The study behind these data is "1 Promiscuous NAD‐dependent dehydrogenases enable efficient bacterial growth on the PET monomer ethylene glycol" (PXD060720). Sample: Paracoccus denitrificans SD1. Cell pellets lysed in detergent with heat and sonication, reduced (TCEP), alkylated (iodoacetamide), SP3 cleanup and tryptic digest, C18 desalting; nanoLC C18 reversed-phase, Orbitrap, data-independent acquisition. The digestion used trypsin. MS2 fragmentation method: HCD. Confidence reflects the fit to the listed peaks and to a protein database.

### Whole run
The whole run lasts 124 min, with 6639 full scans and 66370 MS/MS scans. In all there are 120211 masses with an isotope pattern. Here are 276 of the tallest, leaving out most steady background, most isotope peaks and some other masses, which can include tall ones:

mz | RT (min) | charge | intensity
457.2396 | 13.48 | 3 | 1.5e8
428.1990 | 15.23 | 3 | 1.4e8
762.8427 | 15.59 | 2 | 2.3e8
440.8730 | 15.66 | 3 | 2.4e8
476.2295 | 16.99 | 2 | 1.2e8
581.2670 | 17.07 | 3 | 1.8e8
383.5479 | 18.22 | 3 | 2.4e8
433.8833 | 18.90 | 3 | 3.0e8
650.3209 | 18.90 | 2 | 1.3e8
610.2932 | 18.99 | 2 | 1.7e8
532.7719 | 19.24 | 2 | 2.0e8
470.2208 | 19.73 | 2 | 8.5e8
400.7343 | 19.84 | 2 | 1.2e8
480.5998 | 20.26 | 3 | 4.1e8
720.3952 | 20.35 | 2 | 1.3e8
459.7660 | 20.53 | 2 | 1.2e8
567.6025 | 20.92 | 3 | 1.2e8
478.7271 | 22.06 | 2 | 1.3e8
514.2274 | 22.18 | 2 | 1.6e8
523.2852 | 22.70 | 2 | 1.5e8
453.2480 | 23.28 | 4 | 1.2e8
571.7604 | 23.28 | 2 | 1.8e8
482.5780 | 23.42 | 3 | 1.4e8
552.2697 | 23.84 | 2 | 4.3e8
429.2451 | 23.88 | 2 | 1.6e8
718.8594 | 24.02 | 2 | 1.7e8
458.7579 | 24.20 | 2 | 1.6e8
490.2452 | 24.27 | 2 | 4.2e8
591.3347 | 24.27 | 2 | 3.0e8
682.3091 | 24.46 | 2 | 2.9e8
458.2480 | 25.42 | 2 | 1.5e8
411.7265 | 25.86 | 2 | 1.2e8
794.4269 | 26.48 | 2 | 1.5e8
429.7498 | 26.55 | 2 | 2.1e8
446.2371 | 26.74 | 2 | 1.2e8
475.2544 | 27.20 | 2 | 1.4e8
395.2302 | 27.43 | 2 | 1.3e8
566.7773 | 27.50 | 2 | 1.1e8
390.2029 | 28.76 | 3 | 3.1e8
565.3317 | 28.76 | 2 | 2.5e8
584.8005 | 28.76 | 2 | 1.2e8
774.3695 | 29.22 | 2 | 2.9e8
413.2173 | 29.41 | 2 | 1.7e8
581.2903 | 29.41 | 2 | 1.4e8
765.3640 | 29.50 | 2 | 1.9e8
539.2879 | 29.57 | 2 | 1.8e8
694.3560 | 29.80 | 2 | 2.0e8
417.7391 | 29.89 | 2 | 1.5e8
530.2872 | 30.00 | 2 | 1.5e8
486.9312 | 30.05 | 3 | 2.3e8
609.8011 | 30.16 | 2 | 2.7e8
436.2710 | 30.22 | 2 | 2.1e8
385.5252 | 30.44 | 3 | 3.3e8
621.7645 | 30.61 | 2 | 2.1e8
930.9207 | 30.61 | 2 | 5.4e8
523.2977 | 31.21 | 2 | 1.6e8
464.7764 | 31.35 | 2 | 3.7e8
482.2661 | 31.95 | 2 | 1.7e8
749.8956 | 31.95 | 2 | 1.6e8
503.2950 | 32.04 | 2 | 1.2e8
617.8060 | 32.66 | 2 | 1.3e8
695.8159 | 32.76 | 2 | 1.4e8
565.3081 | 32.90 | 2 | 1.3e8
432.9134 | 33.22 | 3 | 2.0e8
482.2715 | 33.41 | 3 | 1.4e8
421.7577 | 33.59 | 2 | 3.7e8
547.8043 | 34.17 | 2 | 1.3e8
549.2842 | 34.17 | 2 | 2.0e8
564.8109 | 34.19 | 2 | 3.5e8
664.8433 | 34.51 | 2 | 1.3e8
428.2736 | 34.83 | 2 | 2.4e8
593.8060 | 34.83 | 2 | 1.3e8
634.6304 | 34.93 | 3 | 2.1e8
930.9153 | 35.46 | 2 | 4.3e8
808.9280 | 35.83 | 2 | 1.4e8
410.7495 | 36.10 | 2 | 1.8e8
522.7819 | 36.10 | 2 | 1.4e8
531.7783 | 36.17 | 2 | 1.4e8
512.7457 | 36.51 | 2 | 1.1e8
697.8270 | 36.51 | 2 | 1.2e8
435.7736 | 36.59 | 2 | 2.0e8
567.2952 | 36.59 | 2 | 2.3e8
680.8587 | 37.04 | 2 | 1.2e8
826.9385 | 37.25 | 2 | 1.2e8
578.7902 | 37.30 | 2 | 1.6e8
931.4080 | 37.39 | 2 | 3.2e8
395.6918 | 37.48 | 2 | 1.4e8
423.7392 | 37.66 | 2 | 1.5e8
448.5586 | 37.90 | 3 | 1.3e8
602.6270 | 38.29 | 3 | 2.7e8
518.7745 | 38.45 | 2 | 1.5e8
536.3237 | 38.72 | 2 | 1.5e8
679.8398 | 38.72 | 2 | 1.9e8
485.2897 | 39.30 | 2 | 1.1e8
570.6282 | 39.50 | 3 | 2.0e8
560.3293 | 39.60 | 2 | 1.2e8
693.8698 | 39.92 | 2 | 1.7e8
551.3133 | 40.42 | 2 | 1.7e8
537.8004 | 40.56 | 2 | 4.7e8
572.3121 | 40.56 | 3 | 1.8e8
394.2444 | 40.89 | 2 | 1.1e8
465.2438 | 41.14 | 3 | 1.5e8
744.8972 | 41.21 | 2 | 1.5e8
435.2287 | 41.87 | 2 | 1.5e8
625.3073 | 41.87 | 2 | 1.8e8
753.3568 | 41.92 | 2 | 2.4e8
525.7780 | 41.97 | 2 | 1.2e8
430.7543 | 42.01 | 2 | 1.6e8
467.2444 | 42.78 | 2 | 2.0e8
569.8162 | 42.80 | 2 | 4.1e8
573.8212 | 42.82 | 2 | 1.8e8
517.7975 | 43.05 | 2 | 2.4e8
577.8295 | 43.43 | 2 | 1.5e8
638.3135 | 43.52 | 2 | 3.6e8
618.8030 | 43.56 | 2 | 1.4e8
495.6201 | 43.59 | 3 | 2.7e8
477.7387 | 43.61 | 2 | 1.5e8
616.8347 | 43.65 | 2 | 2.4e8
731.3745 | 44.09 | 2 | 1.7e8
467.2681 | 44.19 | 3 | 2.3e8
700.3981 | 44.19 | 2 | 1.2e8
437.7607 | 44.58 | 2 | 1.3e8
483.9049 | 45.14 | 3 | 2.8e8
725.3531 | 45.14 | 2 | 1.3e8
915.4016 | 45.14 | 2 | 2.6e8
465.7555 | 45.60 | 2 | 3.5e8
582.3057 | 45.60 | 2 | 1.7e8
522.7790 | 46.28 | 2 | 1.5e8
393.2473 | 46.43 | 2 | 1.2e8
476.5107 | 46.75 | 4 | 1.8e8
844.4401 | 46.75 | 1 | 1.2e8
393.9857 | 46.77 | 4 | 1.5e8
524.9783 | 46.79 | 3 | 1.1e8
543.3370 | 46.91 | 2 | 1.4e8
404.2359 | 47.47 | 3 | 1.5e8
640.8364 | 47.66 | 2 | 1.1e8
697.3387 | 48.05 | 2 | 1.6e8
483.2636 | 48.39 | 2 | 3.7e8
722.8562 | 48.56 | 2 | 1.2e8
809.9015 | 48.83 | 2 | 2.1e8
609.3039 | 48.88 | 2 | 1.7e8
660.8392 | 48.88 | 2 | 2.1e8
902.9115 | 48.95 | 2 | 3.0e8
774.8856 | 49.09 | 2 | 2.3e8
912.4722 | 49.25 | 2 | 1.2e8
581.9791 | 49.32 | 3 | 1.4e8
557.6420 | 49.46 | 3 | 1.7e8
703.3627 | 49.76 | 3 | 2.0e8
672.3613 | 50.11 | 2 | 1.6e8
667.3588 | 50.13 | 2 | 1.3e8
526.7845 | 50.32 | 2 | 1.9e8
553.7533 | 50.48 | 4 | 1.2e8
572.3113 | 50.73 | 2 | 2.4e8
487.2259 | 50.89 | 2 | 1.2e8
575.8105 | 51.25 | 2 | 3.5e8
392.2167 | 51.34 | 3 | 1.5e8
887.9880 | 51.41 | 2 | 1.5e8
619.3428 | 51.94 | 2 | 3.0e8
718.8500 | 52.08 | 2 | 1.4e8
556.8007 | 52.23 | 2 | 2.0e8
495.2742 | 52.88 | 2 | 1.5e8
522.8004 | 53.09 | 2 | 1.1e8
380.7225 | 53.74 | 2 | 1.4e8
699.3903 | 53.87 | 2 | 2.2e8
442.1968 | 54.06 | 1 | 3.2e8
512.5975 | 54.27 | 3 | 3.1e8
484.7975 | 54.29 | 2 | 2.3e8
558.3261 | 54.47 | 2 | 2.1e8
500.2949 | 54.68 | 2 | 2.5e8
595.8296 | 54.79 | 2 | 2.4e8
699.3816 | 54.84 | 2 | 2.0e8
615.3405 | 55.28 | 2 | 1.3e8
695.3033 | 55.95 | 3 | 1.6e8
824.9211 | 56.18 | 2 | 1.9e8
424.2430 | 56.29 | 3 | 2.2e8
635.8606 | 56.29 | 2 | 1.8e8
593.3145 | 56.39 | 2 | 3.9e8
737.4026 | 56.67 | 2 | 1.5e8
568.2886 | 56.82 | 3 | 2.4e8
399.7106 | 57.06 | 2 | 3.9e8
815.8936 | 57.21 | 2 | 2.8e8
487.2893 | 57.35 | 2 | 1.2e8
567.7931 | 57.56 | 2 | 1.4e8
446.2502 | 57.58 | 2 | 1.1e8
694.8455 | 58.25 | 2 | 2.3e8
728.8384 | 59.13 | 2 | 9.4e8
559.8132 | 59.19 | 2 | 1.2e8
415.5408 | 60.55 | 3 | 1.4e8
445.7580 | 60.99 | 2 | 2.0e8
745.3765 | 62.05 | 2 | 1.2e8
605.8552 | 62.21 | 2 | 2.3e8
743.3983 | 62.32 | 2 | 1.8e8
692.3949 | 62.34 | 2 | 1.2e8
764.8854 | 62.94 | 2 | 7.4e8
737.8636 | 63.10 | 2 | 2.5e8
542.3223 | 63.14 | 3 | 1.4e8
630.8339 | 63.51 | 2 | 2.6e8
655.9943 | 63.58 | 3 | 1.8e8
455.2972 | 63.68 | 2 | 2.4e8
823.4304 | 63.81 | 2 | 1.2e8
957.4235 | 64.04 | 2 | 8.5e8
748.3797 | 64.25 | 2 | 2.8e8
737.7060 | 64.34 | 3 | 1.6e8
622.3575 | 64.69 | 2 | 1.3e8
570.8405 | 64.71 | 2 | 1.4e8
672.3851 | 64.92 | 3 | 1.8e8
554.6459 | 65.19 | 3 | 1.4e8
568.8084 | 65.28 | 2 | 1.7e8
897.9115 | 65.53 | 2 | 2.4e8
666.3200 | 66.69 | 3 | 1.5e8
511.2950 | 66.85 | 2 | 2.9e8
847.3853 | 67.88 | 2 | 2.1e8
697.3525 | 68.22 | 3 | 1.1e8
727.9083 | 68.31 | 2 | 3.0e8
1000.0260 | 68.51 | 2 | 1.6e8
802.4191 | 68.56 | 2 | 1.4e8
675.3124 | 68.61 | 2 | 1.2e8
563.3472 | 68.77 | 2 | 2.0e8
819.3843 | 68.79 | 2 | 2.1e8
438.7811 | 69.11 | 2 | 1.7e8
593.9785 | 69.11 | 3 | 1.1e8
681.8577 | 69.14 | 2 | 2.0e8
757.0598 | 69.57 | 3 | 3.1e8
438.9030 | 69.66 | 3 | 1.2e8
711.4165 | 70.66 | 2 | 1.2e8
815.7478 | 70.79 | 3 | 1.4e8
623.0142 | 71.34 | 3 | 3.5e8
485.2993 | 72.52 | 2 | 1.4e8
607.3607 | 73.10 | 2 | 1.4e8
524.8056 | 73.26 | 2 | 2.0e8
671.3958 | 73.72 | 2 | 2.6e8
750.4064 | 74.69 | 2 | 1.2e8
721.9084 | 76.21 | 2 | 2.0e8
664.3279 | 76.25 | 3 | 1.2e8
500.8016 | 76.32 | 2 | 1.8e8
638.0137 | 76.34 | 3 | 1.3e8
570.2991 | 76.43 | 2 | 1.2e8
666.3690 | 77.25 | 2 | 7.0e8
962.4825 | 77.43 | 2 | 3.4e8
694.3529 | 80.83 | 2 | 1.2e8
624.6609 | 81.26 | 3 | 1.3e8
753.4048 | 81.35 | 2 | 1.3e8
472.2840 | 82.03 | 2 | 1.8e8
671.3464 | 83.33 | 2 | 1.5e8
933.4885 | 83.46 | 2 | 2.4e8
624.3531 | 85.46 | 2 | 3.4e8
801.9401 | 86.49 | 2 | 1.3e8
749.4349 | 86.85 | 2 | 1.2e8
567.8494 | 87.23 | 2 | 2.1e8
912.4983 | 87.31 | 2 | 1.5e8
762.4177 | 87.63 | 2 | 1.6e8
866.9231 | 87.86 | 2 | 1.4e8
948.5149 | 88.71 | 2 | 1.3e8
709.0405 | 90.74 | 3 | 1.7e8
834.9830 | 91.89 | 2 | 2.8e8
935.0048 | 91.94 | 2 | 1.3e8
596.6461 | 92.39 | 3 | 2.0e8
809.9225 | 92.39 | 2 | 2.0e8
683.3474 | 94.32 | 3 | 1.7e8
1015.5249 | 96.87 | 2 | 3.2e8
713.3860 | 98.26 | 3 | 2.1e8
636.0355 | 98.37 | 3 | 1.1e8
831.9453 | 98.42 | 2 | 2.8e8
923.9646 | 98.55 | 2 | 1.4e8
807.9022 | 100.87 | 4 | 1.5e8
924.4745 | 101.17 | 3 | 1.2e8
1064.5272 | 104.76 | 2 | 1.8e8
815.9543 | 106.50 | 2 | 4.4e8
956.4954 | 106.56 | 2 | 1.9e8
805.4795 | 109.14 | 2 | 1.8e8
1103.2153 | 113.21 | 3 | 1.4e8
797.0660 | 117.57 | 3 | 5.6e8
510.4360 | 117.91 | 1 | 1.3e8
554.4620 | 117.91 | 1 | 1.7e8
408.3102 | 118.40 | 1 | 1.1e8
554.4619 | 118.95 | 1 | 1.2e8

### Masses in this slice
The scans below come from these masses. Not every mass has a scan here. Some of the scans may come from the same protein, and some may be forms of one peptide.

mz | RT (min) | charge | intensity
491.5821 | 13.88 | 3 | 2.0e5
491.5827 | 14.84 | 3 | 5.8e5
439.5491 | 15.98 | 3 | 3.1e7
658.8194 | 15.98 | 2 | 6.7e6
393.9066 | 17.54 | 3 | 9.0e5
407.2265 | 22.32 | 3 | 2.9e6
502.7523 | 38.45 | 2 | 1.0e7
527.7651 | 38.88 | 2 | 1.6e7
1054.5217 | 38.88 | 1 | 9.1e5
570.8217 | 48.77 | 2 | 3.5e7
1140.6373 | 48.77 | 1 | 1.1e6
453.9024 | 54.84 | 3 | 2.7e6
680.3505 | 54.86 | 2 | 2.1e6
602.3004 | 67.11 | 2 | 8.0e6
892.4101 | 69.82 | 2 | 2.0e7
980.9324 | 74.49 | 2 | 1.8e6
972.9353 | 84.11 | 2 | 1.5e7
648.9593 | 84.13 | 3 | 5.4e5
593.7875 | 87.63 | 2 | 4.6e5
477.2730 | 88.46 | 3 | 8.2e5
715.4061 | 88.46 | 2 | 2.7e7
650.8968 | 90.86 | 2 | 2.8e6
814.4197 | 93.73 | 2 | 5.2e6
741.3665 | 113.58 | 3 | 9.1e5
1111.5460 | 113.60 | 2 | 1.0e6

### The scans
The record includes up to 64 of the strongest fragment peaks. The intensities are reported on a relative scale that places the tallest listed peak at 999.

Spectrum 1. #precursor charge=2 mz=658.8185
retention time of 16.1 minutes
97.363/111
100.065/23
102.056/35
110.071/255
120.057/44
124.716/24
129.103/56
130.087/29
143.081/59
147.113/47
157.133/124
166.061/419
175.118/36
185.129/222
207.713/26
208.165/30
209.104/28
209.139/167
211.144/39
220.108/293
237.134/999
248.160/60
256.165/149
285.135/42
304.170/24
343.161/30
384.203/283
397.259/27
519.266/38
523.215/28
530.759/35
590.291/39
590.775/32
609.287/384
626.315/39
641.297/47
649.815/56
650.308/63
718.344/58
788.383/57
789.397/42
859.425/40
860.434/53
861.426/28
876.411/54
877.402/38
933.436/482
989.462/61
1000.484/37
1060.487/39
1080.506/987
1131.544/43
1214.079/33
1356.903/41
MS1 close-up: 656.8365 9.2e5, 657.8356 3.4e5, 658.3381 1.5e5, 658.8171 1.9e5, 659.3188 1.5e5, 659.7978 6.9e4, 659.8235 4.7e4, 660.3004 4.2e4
Ion assignments:
- y1, 175.118
- y7, 718.344
- y9, 876.411
- y10, 933.436
- y11, 1080.506
- y12++, 609.287
- b2, 237.134
- b3, 384.203
- a2, 209.139
- parent-H2O++, 649.815
- parent-NH3++, 650.308
- int. HF, 285.135
- imm E, 102.056
- imm H, 110.071
Plausible peptides:
1. VHFGGTASEQAGR (99%)

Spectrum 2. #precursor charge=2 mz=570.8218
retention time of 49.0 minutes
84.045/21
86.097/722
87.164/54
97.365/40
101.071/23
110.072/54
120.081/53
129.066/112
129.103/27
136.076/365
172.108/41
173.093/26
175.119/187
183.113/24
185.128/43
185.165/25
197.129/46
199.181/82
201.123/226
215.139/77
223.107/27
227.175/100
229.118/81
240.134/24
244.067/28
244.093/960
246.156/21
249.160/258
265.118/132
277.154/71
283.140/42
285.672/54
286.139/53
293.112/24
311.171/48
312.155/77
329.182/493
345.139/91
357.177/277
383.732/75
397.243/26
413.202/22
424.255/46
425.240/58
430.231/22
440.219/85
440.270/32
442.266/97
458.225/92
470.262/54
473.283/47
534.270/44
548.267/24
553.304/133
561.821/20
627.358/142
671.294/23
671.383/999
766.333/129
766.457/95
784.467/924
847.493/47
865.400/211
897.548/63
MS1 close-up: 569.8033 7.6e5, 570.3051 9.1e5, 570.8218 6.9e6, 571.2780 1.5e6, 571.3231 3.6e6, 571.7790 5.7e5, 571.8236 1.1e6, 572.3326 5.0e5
Ion assignments:
- y1, 175.119
- y4, 473.283
- y5++, 285.672
- y6, 671.383
- y7, 784.467
- y8, 897.548
- b2, 129.066
- b3, 244.093
- b4, 357.177
- b5, 470.262
- y7-H2O, 766.457
- y7-H2O++, 383.732
- y8-H2O++, 440.270
- a2, 101.071
- a4, 329.182
- a5, 442.266
- parent-H2O++, 561.821
- int. LT-H2O, 197.129
- int. IL-CO, 199.181
- int. DI-CO, 201.123
- int. LT, 215.139
- int. IL, 227.175
- int. DI, 229.118
- int. PAN, 283.140
- int. GDI, 286.139
- imm L/I, 86.097
Plausible peptides:
1. AGDILTPANLR (99%)

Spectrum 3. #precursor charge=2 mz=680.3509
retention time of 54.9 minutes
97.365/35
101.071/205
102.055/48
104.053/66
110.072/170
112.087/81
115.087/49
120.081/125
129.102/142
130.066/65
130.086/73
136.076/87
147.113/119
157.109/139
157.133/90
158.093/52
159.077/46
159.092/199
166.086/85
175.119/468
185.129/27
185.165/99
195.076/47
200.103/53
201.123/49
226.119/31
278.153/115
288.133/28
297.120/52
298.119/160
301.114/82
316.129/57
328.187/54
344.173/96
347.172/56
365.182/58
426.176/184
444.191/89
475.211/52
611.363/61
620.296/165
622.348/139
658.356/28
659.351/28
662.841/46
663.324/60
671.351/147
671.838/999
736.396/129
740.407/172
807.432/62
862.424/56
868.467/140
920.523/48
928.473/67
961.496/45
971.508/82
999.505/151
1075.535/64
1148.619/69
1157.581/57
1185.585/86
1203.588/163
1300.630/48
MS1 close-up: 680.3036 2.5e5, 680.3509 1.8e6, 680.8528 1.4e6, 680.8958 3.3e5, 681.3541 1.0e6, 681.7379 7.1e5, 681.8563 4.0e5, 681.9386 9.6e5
Ion assignments:
- y1, 175.119
- y4, 620.296
- y6, 862.424
- y7, 961.496
- y8, 1075.535
- y9, 1203.588
- b5, 611.363
- b6, 740.407
- b7, 868.467
- b8, 999.505
- b9, 1185.585
- y1-H2O, 157.109
- y1-NH3, 158.093
- y2-NH3, 344.173
- y3-NH3, 475.211
- a8, 971.508
- parent-H2O++, 671.351
- parent-NH3++, 671.838
- imm Q, 101.071
- imm E, 102.055
- imm M, 104.053
- imm R-NH3, 112.087
- imm W, 159.092
Plausible peptides:
1. RQNVLEQMWR (99%)

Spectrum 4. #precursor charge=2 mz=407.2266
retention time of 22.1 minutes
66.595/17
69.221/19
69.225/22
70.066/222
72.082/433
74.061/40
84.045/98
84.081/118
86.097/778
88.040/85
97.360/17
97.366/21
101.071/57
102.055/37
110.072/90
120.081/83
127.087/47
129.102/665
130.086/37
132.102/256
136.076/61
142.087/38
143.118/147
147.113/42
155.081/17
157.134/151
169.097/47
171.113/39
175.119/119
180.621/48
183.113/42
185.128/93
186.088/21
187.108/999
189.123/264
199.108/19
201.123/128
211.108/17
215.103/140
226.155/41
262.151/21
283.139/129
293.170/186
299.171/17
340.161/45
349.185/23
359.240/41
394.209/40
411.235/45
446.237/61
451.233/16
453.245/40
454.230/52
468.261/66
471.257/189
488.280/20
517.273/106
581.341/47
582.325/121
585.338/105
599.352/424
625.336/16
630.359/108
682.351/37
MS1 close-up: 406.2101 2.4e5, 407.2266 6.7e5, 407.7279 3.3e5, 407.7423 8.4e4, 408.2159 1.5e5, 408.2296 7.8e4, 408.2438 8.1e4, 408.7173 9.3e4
Ion assignments:
- y1, 132.102
- y2, 189.123
- y5, 471.257
- y6, 599.352
- b2, 215.103
- b6, 625.336
- b7, 682.351
- y2-H2O, 171.113
- y3-H2O, 299.171
- y5-NH3, 454.230
- y6-NH3, 582.325
- a1, 88.040
- a2, 187.108
- int. PG-CO, 127.087
- int. PG, 155.081
- int. GQ, 186.088
- int. KP, 226.155
- int. PGQ, 283.139
- int. PGQG, 340.161
- int. KPGQ, 411.235
- imm P, 70.066
- imm V, 72.082
- imm Q-NH3, 84.045
- imm K-NH3, 84.081
- imm L/I, 86.097
- imm Q, 101.071
Plausible peptides:
1. DVKPGQGL (95%)

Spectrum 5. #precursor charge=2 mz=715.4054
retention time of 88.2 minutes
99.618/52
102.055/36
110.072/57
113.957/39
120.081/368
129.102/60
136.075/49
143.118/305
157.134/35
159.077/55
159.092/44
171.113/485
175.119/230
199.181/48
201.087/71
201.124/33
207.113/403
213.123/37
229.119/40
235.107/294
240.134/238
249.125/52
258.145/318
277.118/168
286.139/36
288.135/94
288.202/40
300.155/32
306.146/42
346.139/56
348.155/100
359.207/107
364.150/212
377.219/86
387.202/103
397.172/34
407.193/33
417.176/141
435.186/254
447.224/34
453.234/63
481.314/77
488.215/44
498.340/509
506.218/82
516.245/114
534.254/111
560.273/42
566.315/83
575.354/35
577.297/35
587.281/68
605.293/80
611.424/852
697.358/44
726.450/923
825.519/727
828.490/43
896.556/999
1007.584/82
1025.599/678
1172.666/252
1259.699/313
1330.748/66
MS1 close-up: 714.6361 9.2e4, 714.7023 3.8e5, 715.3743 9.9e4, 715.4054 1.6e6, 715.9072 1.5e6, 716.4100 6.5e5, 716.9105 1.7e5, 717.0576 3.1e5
Ion assignments:
- y1, 175.119
- y2, 288.202
- y4, 498.340
- y5, 611.424
- y6, 726.450
- y7, 825.519
- y8, 896.556
- y9, 1025.599
- y10, 1172.666
- y11, 1259.699
- b2, 171.113
- b3, 258.145
- b5, 534.254
- b6, 605.293
- y4-NH3, 481.314
- y9-H2O, 1007.584
- b3-H2O, 240.134
- b4-H2O, 387.202
- b5-H2O, 516.245
- b6-H2O, 587.281
- a2, 143.118
- a6, 577.297
- int. AS, 159.077
- int. EA, 201.087
- int. DL-CO, 201.124
- int. SF-CO, 207.113
- int. DL, 229.119
- int. SF, 235.107
- int. FE-CO, 249.125
- int. FE, 277.118
- int. AVD, 286.139
- int. ASF-H2O, 288.135
- int. EAV, 300.155
- int. ASF, 306.146
- int. SFE-H2O, 346.139
- int. FEA, 348.155
- int. SFE, 364.150
- int. ASFE, 435.186
- int. FEAV, 447.224
- imm E, 102.055
- imm F, 120.081
Plausible peptides:
1. VASFEAVDLPLIR (99%)

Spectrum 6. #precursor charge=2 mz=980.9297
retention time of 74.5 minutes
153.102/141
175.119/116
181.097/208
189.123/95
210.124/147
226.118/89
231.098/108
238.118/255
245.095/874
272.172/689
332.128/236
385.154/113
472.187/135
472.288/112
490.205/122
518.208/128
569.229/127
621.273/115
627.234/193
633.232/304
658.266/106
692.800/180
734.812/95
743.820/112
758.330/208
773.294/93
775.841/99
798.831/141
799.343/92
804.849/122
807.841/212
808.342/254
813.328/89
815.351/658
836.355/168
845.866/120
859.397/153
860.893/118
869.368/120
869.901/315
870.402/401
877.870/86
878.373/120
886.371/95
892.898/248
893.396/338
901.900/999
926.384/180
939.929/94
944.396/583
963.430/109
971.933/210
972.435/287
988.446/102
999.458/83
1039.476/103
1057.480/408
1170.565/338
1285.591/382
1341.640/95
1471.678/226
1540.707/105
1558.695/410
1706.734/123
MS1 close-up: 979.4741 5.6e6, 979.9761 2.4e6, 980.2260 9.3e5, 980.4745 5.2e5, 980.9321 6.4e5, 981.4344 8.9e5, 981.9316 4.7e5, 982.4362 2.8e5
Ion assignments:
- y2, 189.123
- y6, 621.273
- y7, 758.330
- y8, 815.351
- y9, 944.396
- y10, 1057.480
- y11, 1170.565
- y12, 1285.591
- y13, 1471.678
- y14, 1558.695
- y16++, 901.900
- y9-H2O, 926.384
- y10-H2O, 1039.476
- y16-CH4SO++, 869.901
- y16-H2O++, 892.898
- b3-H2O, 238.118
- b4-H2O, 385.154
- b5-H2O, 472.187
- b6-H2O, 658.266
- b7-H2O, 773.294
- b8-H2O, 886.371
- b9-H2O, 999.458
- b16-H2O++, 877.870
- parent-H2O++, 971.933
- int. TE, 231.098
- int. PM[Oxidation], 245.095
- int. PM[Oxidation]S, 332.128
- int. PM[Oxidation]SW, 518.208
- int. PM[Oxidation]SWD, 633.232
- y16-CH4SO++ isotope, 870.402
- b16-H2O++ isotope, 878.373
- y16-H2O++ isotope, 893.396
- parent-H2O++ isotope, 972.435
Plausible peptides:
1. GTPM[Oxidation]SWDLLEGHSDTEGI (99%)

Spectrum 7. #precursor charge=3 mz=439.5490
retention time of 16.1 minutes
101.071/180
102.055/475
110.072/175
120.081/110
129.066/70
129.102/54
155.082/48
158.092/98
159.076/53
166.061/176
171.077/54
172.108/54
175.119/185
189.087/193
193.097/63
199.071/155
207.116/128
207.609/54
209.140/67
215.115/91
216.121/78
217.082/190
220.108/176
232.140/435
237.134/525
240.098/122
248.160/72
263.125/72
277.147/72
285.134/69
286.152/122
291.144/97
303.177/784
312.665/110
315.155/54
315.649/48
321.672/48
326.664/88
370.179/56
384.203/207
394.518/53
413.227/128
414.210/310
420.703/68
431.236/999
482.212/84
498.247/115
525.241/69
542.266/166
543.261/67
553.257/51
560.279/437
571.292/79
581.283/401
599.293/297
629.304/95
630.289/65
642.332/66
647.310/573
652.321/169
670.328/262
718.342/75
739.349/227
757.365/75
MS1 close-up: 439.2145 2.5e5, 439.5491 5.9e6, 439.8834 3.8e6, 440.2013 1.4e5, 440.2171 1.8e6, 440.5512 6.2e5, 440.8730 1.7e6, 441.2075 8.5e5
The same neutral mass as scan 1, at another charge and at about the same time. The peaks in common include scan 1's b2, b3, y1 and y7.
Ion assignments:
- y1, 175.119
- y2, 232.140
- y3, 303.177
- y4, 431.236
- y4++, 216.121
- y5, 560.279
- y6, 647.310
- y7, 718.342
- b2, 237.134
- b3, 384.203
- b5, 498.247
- b6, 599.293
- b7, 670.328
- b8, 757.365
- y1-NH3, 158.092
- y2-NH3, 215.115
- y3-NH3, 286.152
- y4-H2O, 413.227
- y4-NH3, 414.210
- y4-NH3++, 207.609
- y5-H2O, 542.266
- y6-H2O, 629.304
- y6-NH3, 630.289
- y6-H2O++, 315.155
- y6-NH3++, 315.649
- b6-H2O, 581.283
- b6-H2O++, 291.144
- b7-H2O, 652.321
- b7-H2O++, 326.664
- b8-H2O, 739.349
- b8-H2O++, 370.179
- a2, 209.140
- a7, 642.332
- int. AG, 129.066
- int. GT, 159.076
- int. SE-CO, 189.087
- int. SE-H2O, 199.071
- int. SE, 217.082
- int. HF, 285.134
- imm Q, 101.071
- imm E, 102.055
- imm H, 110.072
- imm F, 120.081
Plausible peptides:
1. VHFGGTASEQAGR (99%)

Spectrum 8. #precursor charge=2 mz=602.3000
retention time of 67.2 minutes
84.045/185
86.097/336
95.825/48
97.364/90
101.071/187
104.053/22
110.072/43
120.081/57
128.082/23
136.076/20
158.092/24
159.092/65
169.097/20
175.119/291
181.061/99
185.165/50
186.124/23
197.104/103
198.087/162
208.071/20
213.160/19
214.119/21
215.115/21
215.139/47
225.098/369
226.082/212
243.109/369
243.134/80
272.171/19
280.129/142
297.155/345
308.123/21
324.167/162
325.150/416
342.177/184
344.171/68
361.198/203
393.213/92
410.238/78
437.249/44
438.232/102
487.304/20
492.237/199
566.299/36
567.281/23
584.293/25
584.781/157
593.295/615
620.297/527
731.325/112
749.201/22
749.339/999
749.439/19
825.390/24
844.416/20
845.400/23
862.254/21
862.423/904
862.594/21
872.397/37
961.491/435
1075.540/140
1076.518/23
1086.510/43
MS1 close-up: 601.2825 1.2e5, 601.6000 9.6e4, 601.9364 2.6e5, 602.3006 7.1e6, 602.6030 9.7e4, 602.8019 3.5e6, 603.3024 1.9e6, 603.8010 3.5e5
Compared with scan 3, this peptide measures about 156.10 Da lighter. Shared peaks include that scan's y1, y4, y6, y7 and y8.
Ion assignments:
- y1, 175.119
- y2, 361.198
- y3, 492.237
- y4, 620.297
- y5, 749.339
- y6, 862.423
- y7, 961.491
- y8, 1075.540
- b2, 243.109
- b3, 342.177
- y1-NH3, 158.092
- y2-NH3, 344.171
- y5-H2O, 731.325
- y6-H2O, 844.416
- y6-NH3, 845.400
- b2-H2O, 225.098
- b2-NH3, 226.082
- b3-H2O, 324.167
- b3-NH3, 325.150
- b4-H2O, 437.249
- b4-NH3, 438.232
- b5-NH3, 567.281
- b7-H2O, 825.390
- a1, 101.071
- a2, 215.115
- parent-H2O++, 593.295
- int. VL-CO, 185.165
- int. NV-CO, 186.124
- int. VL, 213.160
- int. NV, 214.119
- int. LE-CO, 215.139
- int. LE, 243.134
- imm E-H2O, 84.045
- imm L/I, 86.097
- imm M, 104.053
- imm W, 159.092
Plausible peptides:
1. QNVLEQMWR (99%)

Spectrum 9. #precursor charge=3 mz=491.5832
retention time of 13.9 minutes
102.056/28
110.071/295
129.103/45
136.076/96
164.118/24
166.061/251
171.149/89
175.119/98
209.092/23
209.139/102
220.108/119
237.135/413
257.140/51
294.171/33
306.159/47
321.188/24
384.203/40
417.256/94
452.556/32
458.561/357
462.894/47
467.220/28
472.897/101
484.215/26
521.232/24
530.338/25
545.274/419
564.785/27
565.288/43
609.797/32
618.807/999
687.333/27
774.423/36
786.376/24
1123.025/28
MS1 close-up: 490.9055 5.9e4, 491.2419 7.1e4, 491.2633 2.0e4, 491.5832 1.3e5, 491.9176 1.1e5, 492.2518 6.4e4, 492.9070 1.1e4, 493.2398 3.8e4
Relative to scan 7, this peptide measures about 156.10 Da heavier. Recurring here: scan 7's b2, b3 and y1. Shifted by that mass, divided by the ion's charge: scan 7's y4++ to 294.171 (y5++ here).
Ion assignments:
- y1, 175.119
- y5++, 294.171
- y11++, 545.274
- y12++, 618.807
- y13++, 687.333
- y13+++, 458.561
- b2, 237.135
- b3, 384.203
- y12-H2O++, 609.797
- a2, 209.139
- imm E, 102.056
- imm H, 110.071
Plausible peptides:
1. VHFGGTASEQAGRR (90%)

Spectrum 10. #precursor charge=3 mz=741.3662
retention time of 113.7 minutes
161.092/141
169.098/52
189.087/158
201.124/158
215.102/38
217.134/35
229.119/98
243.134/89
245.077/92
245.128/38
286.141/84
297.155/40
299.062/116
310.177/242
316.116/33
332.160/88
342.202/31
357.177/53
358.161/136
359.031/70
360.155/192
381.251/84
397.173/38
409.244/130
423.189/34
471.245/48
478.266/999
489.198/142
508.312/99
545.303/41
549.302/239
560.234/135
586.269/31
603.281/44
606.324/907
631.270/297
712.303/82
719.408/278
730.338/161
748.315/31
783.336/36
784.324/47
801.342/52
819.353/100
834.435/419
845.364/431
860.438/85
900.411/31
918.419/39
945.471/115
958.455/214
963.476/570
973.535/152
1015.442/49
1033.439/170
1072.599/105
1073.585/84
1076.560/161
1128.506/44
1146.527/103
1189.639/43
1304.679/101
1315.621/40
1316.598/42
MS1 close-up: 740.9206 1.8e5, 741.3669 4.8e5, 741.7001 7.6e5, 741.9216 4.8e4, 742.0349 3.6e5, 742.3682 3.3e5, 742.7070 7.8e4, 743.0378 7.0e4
Ion assignments:
- y2, 310.177
- y4, 478.266
- y5, 549.302
- y6, 606.324
- y7, 719.408
- y8, 834.435
- y9, 963.476
- y10, 1076.560
- y11, 1189.639
- y12, 1304.679
- b2, 189.087
- b3, 286.141
- b7, 748.315
- b8, 819.353
- b9, 918.419
- b10, 1033.439
- b11, 1146.527
- y9-H2O, 945.471
- b8-H2O, 801.342
- b9-H2O, 900.411
- b10-H2O, 1015.442
- a2, 161.092
- int. AP, 169.098
- int. DL-CO, 201.124
- int. VD, 215.102
- int. PF-CO, 217.134
- int. DL, 229.119
- int. LE, 243.134
- int. DE, 245.077
- int. PF, 245.128
- int. GAPA, 297.155
- int. DEA, 316.116
- int. PAY, 332.160
- int. DLL, 342.202
- int. AAVD, 357.177
- int. LED, 358.161
- int. PFD, 360.155
- int. DLLE, 471.245
- int. PFDE, 489.198
- int. PFDEA, 560.234
- int. PFDEAA, 631.270
Plausible peptides:
1. STPFDEAAVDLLEDLGAPAYK (99%)

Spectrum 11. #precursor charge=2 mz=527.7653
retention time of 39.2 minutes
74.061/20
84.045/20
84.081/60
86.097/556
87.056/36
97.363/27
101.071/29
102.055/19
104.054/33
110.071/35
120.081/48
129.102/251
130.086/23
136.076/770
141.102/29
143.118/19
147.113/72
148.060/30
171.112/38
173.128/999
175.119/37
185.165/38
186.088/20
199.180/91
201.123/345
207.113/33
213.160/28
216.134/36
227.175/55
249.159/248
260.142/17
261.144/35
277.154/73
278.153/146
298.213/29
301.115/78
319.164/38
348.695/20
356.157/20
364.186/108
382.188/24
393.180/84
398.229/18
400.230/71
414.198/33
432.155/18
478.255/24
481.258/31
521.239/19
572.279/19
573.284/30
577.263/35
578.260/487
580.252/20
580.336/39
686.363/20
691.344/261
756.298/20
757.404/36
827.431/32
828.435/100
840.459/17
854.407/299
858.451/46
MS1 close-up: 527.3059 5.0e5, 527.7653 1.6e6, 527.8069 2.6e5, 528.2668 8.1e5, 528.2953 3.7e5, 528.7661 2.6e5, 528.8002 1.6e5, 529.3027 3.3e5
Ion assignments:
- y1, 147.113
- y2, 278.153
- y3, 393.180
- y4, 521.239
- y5, 578.260
- y6, 691.344
- y7, 854.407
- b2, 201.123
- b3, 364.186
- y1-H2O, 129.102
- y1-NH3, 130.086
- y2-H2O, 260.142
- a2, 173.128
- int. IG-CO, 143.118
- int. IG, 171.112
- int. GQ, 186.088
- int. LY-CO, 249.159
- int. LY, 277.154
- int. GQD, 301.115
- int. IGQD, 414.198
- int. GQDM, 432.155
- imm Q-NH3, 84.045
- imm K-NH3, 84.081
- imm L/I, 86.097
- imm Q, 101.071
- imm M, 104.054
- imm Y, 136.076
Plausible peptides:
1. SLYIGQDMK (99%)

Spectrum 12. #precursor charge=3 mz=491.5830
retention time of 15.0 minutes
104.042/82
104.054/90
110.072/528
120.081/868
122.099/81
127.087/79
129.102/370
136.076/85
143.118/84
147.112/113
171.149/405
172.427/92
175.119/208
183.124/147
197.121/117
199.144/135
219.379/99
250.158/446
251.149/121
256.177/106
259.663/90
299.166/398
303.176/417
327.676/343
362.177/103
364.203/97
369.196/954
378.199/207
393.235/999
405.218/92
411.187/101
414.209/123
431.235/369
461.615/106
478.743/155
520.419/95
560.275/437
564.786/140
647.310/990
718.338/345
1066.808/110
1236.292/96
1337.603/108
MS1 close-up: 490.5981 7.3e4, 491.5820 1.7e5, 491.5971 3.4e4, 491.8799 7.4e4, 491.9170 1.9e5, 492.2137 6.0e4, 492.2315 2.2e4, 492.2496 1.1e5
Relative to scan 7, the neutral mass is about 156.10 Da heavier. The peaks in common include that scan's y1, y3, y4, y5, y6 and y7. Shifted by that mass: scan 7's b2 to 393.235 (b3 here).
Ion assignments:
- y1, 175.119
- y3, 303.176
- y4, 431.235
- y5, 560.275
- y6, 647.310
- y7, 718.338
- b2, 256.177
- b3, 393.235
- b3++, 197.121
- b5++, 299.166
- b6++, 327.676
- b7++, 378.199
- y4-NH3, 414.209
- b2-NH3++, 120.081
- b7-H2O++, 369.196
- imm H, 110.072
Plausible peptides:
1. RVHFGGTASEQAGR (99%)

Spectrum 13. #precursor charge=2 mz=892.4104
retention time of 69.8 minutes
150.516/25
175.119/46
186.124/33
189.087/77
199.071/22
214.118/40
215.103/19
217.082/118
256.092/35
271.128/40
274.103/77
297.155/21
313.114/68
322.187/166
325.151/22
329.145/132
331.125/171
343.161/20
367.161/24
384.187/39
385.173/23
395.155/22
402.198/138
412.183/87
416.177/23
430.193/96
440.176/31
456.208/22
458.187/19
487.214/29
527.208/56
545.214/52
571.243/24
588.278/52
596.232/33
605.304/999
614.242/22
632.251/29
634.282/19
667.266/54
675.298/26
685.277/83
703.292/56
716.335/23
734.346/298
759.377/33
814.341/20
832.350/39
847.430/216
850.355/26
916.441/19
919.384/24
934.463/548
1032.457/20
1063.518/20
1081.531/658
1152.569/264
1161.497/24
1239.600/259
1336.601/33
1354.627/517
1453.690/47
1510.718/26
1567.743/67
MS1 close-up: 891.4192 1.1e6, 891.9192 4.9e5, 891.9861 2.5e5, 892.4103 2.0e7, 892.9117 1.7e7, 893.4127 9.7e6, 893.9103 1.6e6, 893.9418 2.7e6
Ion assignments:
- y1, 175.119
- y2, 322.187
- y5, 605.304
- y6, 734.346
- y7, 847.430
- y8, 934.463
- y9, 1081.531
- y10, 1152.569
- y11, 1239.600
- y12, 1354.627
- y13, 1453.690
- y14, 1510.718
- y15, 1567.743
- b2, 217.082
- b3, 274.103
- b4, 331.125
- b5, 430.193
- b7, 632.251
- b8, 703.292
- b9, 850.355
- y5-NH3, 588.278
- y6-H2O, 716.335
- y9-H2O, 1063.518
- b2-H2O, 199.071
- b3-H2O, 256.092
- b4-H2O, 313.114
- b5-H2O, 412.183
- b6-H2O, 527.208
- b7-H2O, 614.242
- b8-H2O, 685.277
- b9-H2O, 832.350
- b10-H2O, 919.384
- b11-H2O, 1032.457
- b12-H2O, 1161.497
- a2, 189.087
- a5, 402.198
- a8, 675.298
- int. GGV, 214.118
- int. VD, 215.103
- int. GGVD, 329.145
- int. EGGV, 343.161
Plausible peptides:
1. SEGGVDSAFSLEPGEFR (99%)

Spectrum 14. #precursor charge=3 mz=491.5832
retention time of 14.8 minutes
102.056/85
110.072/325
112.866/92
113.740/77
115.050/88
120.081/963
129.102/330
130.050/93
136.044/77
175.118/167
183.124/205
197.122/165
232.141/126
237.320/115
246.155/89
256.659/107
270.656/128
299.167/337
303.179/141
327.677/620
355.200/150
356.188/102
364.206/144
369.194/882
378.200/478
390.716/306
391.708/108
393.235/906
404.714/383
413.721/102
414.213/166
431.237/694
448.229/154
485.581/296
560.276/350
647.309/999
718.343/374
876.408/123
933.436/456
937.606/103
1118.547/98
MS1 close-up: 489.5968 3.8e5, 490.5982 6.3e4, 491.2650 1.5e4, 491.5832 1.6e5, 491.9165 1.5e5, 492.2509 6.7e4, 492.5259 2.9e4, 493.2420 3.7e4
The same precursor as scan 12 and at about the same time. Recurring here: that scan's b6++, b7++, y1, y3, y4, y5, y6 and y7.
Ion assignments:
- y1, 175.118
- y2, 232.141
- y3, 303.179
- y4, 431.237
- y5, 560.276
- y6, 647.309
- y7, 718.343
- y9, 876.408
- y10, 933.436
- b3, 393.235
- b3++, 197.122
- b4++, 270.656
- b5++, 299.167
- b6++, 327.677
- b7++, 378.200
- b8++, 413.721
- y4-NH3, 414.213
- b2-NH3++, 120.081
- b7-H2O++, 369.194
- b8-H2O++, 404.714
- b9-H2O++, 448.229
- parent-H2O+++, 485.581
- int. GG, 115.050
- imm E, 102.056
- imm H, 110.072
Plausible peptides:
1. RVHFGGTASEQAGR (99%)

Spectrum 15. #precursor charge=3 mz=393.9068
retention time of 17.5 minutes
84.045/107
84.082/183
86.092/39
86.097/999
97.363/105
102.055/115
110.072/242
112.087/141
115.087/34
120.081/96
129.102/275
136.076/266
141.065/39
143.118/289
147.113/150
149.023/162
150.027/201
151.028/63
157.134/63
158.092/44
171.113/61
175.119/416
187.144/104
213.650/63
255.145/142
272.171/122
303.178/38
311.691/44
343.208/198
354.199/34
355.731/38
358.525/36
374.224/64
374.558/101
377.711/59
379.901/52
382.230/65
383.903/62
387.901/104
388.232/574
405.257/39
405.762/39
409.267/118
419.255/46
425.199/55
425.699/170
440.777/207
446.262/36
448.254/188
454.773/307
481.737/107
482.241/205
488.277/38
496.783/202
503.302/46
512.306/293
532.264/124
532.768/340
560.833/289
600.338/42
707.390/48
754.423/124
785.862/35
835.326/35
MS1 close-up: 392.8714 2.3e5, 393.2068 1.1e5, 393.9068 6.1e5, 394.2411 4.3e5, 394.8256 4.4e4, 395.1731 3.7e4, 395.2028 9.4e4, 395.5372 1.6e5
Ion assignments:
- y1, 175.119
- y2, 272.171
- y3, 343.208
- y6, 600.338
- y8, 754.423
- y8++, 377.711
- y10++, 512.306
- b3++, 213.650
- b8++, 419.255
- b9++, 454.773
- b10++, 503.302
- y1-NH3, 158.092
- y2-NH3, 255.145
- b3-NH3, 409.267
- b7-NH3, 707.390
- b7-NH3++, 354.199
- b9-NH3++, 446.262
- parent-H2O+++, 387.901
- parent-NH3+++, 388.232
- int. GL-CO, 143.118
- int. GL, 171.113
- imm L/I, 86.097
- imm R-NH3, 112.087
Plausible peptides:
1. RIRPGSGLAPR (99%)

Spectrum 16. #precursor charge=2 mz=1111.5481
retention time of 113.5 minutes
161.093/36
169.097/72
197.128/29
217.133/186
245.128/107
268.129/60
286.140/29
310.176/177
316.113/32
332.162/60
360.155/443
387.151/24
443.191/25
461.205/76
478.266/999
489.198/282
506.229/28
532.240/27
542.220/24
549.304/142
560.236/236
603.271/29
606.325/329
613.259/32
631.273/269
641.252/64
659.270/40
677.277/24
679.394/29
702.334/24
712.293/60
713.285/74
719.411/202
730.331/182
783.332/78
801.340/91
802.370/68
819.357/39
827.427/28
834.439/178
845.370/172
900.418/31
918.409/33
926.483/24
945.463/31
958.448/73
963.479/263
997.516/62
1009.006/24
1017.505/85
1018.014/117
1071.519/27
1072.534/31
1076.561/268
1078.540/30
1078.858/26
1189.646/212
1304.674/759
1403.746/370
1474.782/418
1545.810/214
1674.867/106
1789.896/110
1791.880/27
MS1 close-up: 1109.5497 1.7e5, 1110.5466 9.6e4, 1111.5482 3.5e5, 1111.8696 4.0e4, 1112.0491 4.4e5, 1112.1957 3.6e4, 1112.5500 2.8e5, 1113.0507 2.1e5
Same neutral mass as scan 10, in a different charge state and at about the same time. Recurring here: that scan's y5, y6, y7, y8, y9, y10, y11 and y12.
Ion assignments:
- y2, 310.176
- y4, 478.266
- y5, 549.304
- y6, 606.325
- y7, 719.411
- y8, 834.439
- y9, 963.479
- y10, 1076.561
- y11, 1189.646
- y12, 1304.674
- y13, 1403.746
- y14, 1474.782
- y15, 1545.810
- y16, 1674.867
- y17, 1789.896
- y19++, 1017.505
- b3, 286.140
- b6, 677.277
- b8, 819.357
- b9, 918.409
- y9-H2O, 945.463
- y19-NH3++, 1009.006
- b3-H2O, 268.129
- b6-H2O, 659.270
- b8-H2O, 801.340
- b9-H2O, 900.418
- a2, 161.093
- int. AP, 169.097
- int. PF-CO, 217.133
- int. PF, 245.128
- int. DEA, 316.113
- int. PAY, 332.162
- int. PFD, 360.155
- int. DEAA, 387.151
- int. TPFD, 461.205
- int. PFDE, 489.198
- int. PFDEA, 560.236
- int. PFDEAA, 631.273
- y19++ isotope, 1018.014
Plausible peptides:
1. STPFDEAAVDLLEDLGAPAYK (99%)

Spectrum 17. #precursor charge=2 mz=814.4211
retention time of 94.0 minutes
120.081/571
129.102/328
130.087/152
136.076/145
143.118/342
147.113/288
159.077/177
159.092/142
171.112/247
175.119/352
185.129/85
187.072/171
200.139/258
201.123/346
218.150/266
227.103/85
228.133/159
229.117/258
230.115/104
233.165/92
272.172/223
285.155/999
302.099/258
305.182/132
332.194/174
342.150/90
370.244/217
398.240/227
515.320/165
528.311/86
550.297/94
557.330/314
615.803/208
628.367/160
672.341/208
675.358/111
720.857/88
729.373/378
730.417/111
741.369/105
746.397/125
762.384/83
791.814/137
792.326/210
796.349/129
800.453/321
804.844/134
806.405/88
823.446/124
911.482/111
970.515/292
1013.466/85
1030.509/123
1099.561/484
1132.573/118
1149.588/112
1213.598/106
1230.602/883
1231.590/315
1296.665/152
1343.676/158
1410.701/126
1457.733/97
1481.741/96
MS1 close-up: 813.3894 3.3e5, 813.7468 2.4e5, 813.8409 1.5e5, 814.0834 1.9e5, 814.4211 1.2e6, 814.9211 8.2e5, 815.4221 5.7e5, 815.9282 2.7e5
Ion assignments: none made
Plausible peptides: none found

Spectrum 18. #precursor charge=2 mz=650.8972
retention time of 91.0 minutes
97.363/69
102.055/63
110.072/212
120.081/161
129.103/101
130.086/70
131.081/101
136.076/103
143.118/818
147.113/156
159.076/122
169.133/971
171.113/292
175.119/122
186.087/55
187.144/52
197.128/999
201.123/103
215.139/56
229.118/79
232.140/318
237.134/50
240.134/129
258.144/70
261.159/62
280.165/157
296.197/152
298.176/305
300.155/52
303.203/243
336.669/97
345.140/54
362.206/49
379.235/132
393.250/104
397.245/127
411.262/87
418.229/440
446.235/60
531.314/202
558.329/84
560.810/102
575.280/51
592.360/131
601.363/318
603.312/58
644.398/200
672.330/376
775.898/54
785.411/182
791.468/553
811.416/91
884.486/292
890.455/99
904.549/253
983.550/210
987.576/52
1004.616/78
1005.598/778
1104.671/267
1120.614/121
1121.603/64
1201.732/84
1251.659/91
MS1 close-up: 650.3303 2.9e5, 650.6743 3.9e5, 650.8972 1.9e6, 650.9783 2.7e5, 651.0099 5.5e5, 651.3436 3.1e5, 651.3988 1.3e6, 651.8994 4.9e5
Ion assignments: none made
Plausible peptides: unknown
Several fragments fit a peptide of similar m/z: GLSAADLAMHVVLPEVDGR/3 at m/z 650.68, with b2 171.113, y1 175.119, y2 232.140, b3 258.144, y4 446.235, y5 575.280, y6 672.330, y7 785.411, y8 884.486, y9 983.550, y10 1120.614, y11 1251.659

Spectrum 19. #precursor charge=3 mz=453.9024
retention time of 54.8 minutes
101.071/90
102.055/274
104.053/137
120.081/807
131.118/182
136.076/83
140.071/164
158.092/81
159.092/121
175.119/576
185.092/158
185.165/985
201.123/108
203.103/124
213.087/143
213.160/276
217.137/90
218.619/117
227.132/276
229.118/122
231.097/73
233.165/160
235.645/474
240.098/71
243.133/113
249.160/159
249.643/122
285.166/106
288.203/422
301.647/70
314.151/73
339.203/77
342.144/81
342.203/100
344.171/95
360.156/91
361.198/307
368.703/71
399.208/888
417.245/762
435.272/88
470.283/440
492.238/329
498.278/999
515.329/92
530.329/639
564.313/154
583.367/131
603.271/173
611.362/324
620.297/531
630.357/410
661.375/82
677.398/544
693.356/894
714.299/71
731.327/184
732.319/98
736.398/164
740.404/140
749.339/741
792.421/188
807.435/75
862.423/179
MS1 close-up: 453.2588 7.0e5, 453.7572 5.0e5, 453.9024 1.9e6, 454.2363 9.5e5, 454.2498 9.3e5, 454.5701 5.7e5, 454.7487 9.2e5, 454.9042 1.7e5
The same neutral mass as scan 3, at another charge and at about the same time. Shared peaks include that scan's b5, b6, y1, y4 and y6.
Ion assignments:
- y1, 175.119
- y2, 361.198
- y3, 492.238
- y4, 620.297
- y5, 749.339
- y6, 862.423
- b2, 285.166
- b3, 399.208
- b4, 498.278
- b4++, 249.643
- b5, 611.362
- b6, 740.404
- y1-NH3, 158.092
- y2-NH3, 344.171
- y4-NH3, 603.271
- y5-H2O, 731.327
- y5-NH3, 732.319
- a4, 470.283
- a5, 583.367
- imm Q, 101.071
- imm E, 102.055
- imm M, 104.053
- imm W, 159.092
Plausible peptides:
1. RQNVLEQMWR (99%)
Apparently also in the isolation window: LVEELFR/2 at m/z 453.26, with b2 213.160, b3 342.203, y3 435.272, y4 564.313, y5 693.356, y6 792.421

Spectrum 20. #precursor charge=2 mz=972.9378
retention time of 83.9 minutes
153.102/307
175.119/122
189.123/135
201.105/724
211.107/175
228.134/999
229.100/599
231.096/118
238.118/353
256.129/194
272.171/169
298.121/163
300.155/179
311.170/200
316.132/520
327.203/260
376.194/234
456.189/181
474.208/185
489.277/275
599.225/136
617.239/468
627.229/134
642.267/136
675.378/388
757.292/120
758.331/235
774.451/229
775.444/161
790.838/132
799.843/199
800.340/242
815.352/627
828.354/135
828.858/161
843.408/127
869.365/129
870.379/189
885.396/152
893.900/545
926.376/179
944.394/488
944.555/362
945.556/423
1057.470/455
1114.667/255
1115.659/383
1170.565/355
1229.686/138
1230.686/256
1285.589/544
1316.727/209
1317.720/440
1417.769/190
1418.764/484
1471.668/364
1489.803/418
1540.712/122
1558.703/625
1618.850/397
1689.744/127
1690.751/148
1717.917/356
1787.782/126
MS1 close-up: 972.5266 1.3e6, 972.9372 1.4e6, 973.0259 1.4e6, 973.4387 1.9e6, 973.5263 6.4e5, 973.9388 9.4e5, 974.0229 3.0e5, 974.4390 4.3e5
Relative to scan 6, this peptide measures about 15.98 Da lighter. Recurring here: that scan's y7, y8, y9, y10, y11, y12, y13 and y14. Shifted by that mass, divided by the ion's charge: that scan's y16++ to 893.900.
Ion assignments:
- y2, 189.123
- y7, 758.331
- y8, 815.352
- y9, 944.394
- y10, 1057.470
- y11, 1170.565
- y12, 1285.589
- y13, 1471.668
- y14, 1558.703
- y15, 1689.744
- y16++, 893.900
- b3, 256.129
- y3-H2O, 300.155
- y9-H2O, 926.376
- b3-H2O, 238.118
- b5-H2O, 456.189
- b6-H2O, 642.267
- b7-H2O, 757.292
- b8-H2O, 870.379
- a3, 228.134
- int. PMS-H2O, 298.121
- int. PMS, 316.132
- int. PMSWD, 617.239
- y15 isotope, 1690.751
Plausible peptides:
1. GTPMSWDLLEGHSDTEGI (99%)
Apparently also in the isolation window: VQVEATSDGLGLVSVLSNR/2 at m/z 972.52, with y1 175.119, b3 327.203, y3 376.194, y4 489.277, y6 675.378, y7 774.451, y9 944.555, y12 1229.686, y14 1417.769

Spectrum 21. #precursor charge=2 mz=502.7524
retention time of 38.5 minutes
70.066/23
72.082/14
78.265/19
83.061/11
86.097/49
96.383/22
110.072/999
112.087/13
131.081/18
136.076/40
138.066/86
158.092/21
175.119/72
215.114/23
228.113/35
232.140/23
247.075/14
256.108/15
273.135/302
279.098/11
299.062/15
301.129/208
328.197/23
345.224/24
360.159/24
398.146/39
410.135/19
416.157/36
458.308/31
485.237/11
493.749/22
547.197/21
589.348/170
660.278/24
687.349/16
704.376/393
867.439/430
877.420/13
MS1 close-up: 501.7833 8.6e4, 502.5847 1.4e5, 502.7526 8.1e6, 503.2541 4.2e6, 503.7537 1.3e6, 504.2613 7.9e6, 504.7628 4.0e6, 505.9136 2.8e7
Ion assignments:
- y1, 175.119
- y2, 232.140
- y3, 345.224
- y4, 458.308
- y5, 589.348
- y6, 704.376
- y7, 867.439
- b2, 301.129
- b3, 416.157
- b4, 547.197
- b5, 660.278
- y1-NH3, 158.092
- y2-NH3, 215.114
- y3-NH3, 328.197
- y6-NH3, 687.349
- b3-H2O, 398.146
- a2, 273.135
- parent-H2O++, 493.749
- int. DM, 247.075
- int. YD, 279.098
- int. DML, 360.159
- int. YDM, 410.135
- imm L/I, 86.097
- imm H, 110.072
- imm R-NH3, 112.087
- imm Y, 136.076
Plausible peptides:
1. HYDMLLGR (99%)

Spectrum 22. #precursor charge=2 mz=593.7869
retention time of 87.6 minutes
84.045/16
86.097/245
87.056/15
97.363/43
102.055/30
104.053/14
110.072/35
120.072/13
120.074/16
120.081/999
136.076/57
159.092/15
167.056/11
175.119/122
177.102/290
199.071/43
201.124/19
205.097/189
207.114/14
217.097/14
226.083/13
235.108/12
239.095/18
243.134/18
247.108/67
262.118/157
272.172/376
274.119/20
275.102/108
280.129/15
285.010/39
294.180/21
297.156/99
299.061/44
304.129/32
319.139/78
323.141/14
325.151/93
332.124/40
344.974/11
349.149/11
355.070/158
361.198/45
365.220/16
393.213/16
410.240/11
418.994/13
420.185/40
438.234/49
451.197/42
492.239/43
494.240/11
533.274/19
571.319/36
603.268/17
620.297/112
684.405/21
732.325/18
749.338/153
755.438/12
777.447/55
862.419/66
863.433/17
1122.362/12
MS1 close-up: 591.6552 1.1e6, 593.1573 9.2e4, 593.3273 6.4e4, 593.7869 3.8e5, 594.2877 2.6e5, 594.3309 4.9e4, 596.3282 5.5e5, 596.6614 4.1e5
Compared with scan 8, the neutral mass is about 17.03 Da lighter. Recurring here: scan 8's y1, y2, y3, y4, y5 and y6. Moved by the same mass: scan 8's b2 to 226.083, b3 to 325.151.
Ion assignments:
- y1, 175.119
- y2, 361.198
- y3, 492.239
- y4, 620.297
- y5, 749.338
- y6, 862.419
- b2, 226.083
- b3, 325.151
- b4, 438.234
- y4-NH3, 603.268
- a1, 84.045
- a3, 297.156
- a4, 410.240
- imm L/I, 86.097
- imm N, 87.056
- imm E, 102.055
- imm M, 104.053
- imm W, 159.092
Plausible peptides:
1. [Gln->pyro-Glu]-QNVLEQMWR (99%)

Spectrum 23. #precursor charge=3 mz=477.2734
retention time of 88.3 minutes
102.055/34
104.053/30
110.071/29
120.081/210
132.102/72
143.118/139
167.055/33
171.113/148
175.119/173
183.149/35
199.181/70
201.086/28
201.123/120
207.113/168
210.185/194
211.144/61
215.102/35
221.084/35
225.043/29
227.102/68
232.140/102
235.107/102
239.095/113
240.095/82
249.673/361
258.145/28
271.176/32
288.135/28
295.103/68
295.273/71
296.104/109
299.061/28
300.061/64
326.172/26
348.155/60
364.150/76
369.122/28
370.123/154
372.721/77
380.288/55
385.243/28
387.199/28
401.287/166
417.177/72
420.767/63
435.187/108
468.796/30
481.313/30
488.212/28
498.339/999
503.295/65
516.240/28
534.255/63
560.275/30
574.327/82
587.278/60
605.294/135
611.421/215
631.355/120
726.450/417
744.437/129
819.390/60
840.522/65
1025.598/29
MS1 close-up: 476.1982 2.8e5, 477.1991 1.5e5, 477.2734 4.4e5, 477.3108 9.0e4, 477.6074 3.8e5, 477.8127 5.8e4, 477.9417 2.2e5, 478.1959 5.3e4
The same neutral mass as scan 5, at another charge and at about the same time. Recurring here: scan 5's b3, b5, b6, y1, y4, y5, y6 and y9.
Ion assignments:
- y1, 175.119
- y3, 401.287
- y4, 498.339
- y4++, 249.673
- y5, 611.421
- y6, 726.450
- y9, 1025.598
- b2, 171.113
- b3, 258.145
- b5, 534.255
- b6, 605.294
- b8, 819.390
- y2-NH3, 271.176
- y4-NH3, 481.313
- b4-H2O, 387.199
- b5-H2O, 516.240
- b6-H2O, 587.278
- a2, 143.118
- int. LP-CO, 183.149
- int. EA, 201.086
- int. SF-CO, 207.113
- int. LP, 211.144
- int. VD, 215.102
- int. SF, 235.107
- int. DLP, 326.172
- int. FEA, 348.155
- int. SFE, 364.150
- int. ASFE, 435.187
- imm E, 102.055
- imm F, 120.081
Plausible peptides:
1. VASFEAVDLPLIR (99%)

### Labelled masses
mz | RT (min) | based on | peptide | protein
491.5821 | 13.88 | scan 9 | VHFGGTASEQAGRR | N-acetylneuraminate synthase (A1B7Y2)
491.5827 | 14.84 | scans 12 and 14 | RVHFGGTASEQAGR | N-acetylneuraminate synthase (A1B7Y2)
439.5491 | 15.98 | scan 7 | VHFGGTASEQAGR | N-acetylneuraminate synthase (A1B7Y2)
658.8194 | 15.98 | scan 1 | VHFGGTASEQAGR | N-acetylneuraminate synthase (A1B7Y2)
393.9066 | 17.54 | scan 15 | RIRPGSGLAPR | N-acetylneuraminate synthase (A1B7Y2)
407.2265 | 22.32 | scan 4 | DVKPGQGL | nqo10
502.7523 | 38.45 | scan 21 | HYDMLLGR | N-acetylneuraminate synthase (A1B7Y2)
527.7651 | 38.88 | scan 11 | SLYIGQDMK | N-acetylneuraminate synthase (A1B7Y2)
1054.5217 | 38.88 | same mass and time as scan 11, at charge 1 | SLYIGQDMK | N-acetylneuraminate synthase (A1B7Y2)
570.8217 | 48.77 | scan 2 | AGDILTPANLR | N-acetylneuraminate synthase (A1B7Y2)
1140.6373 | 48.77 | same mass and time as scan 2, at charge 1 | AGDILTPANLR | N-acetylneuraminate synthase (A1B7Y2)
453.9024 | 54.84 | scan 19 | RQNVLEQMWR | nqo10
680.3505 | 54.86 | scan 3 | RQNVLEQMWR | nqo10
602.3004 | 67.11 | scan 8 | QNVLEQMWR | nqo10
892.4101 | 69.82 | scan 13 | SEGGVDSAFSLEPGEFR | N-acetylneuraminate synthase (A1B7Y2)
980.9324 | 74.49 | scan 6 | GTPM[Oxidation]SWDLLEGHSDTEGI | N-acetylneuraminate synthase (A1B7Y2)
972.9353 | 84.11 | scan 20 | GTPMSWDLLEGHSDTEGI | N-acetylneuraminate synthase (A1B7Y2)
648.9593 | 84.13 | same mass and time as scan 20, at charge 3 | GTPMSWDLLEGHSDTEGI | N-acetylneuraminate synthase (A1B7Y2)
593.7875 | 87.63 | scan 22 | [Gln->pyro-Glu]-QNVLEQMWR | nqo10
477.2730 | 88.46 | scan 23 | VASFEAVDLPLIR | N-acetylneuraminate synthase (A1B7Y2)
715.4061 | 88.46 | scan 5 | VASFEAVDLPLIR | N-acetylneuraminate synthase (A1B7Y2)
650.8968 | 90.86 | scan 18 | unassigned | -
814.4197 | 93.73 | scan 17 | unassigned | -
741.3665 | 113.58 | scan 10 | STPFDEAAVDLLEDLGAPAYK | N-acetylneuraminate synthase (A1B7Y2)
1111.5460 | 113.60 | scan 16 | STPFDEAAVDLLEDLGAPAYK | N-acetylneuraminate synthase (A1B7Y2)

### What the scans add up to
- Scans 1, 2, 5, 6, 7, 9, 10, 11, 12, 13, 14, 15, 16, 20, 21 and 23: 11 peptides of N-acetylneuraminate synthase (Pden_3556, A1B7Y2). These scans cover residues 112-145, 245-261, 276-290, 294-332 and 341-358 of its 358 residues.
- Scans 3, 4, 8, 19 and 22: 3 peptides of NADH-quinone oxidoreductase chain 10 (nqo10, P29922). These scans cover residues 174-183 and 193-200 of its 200 residues.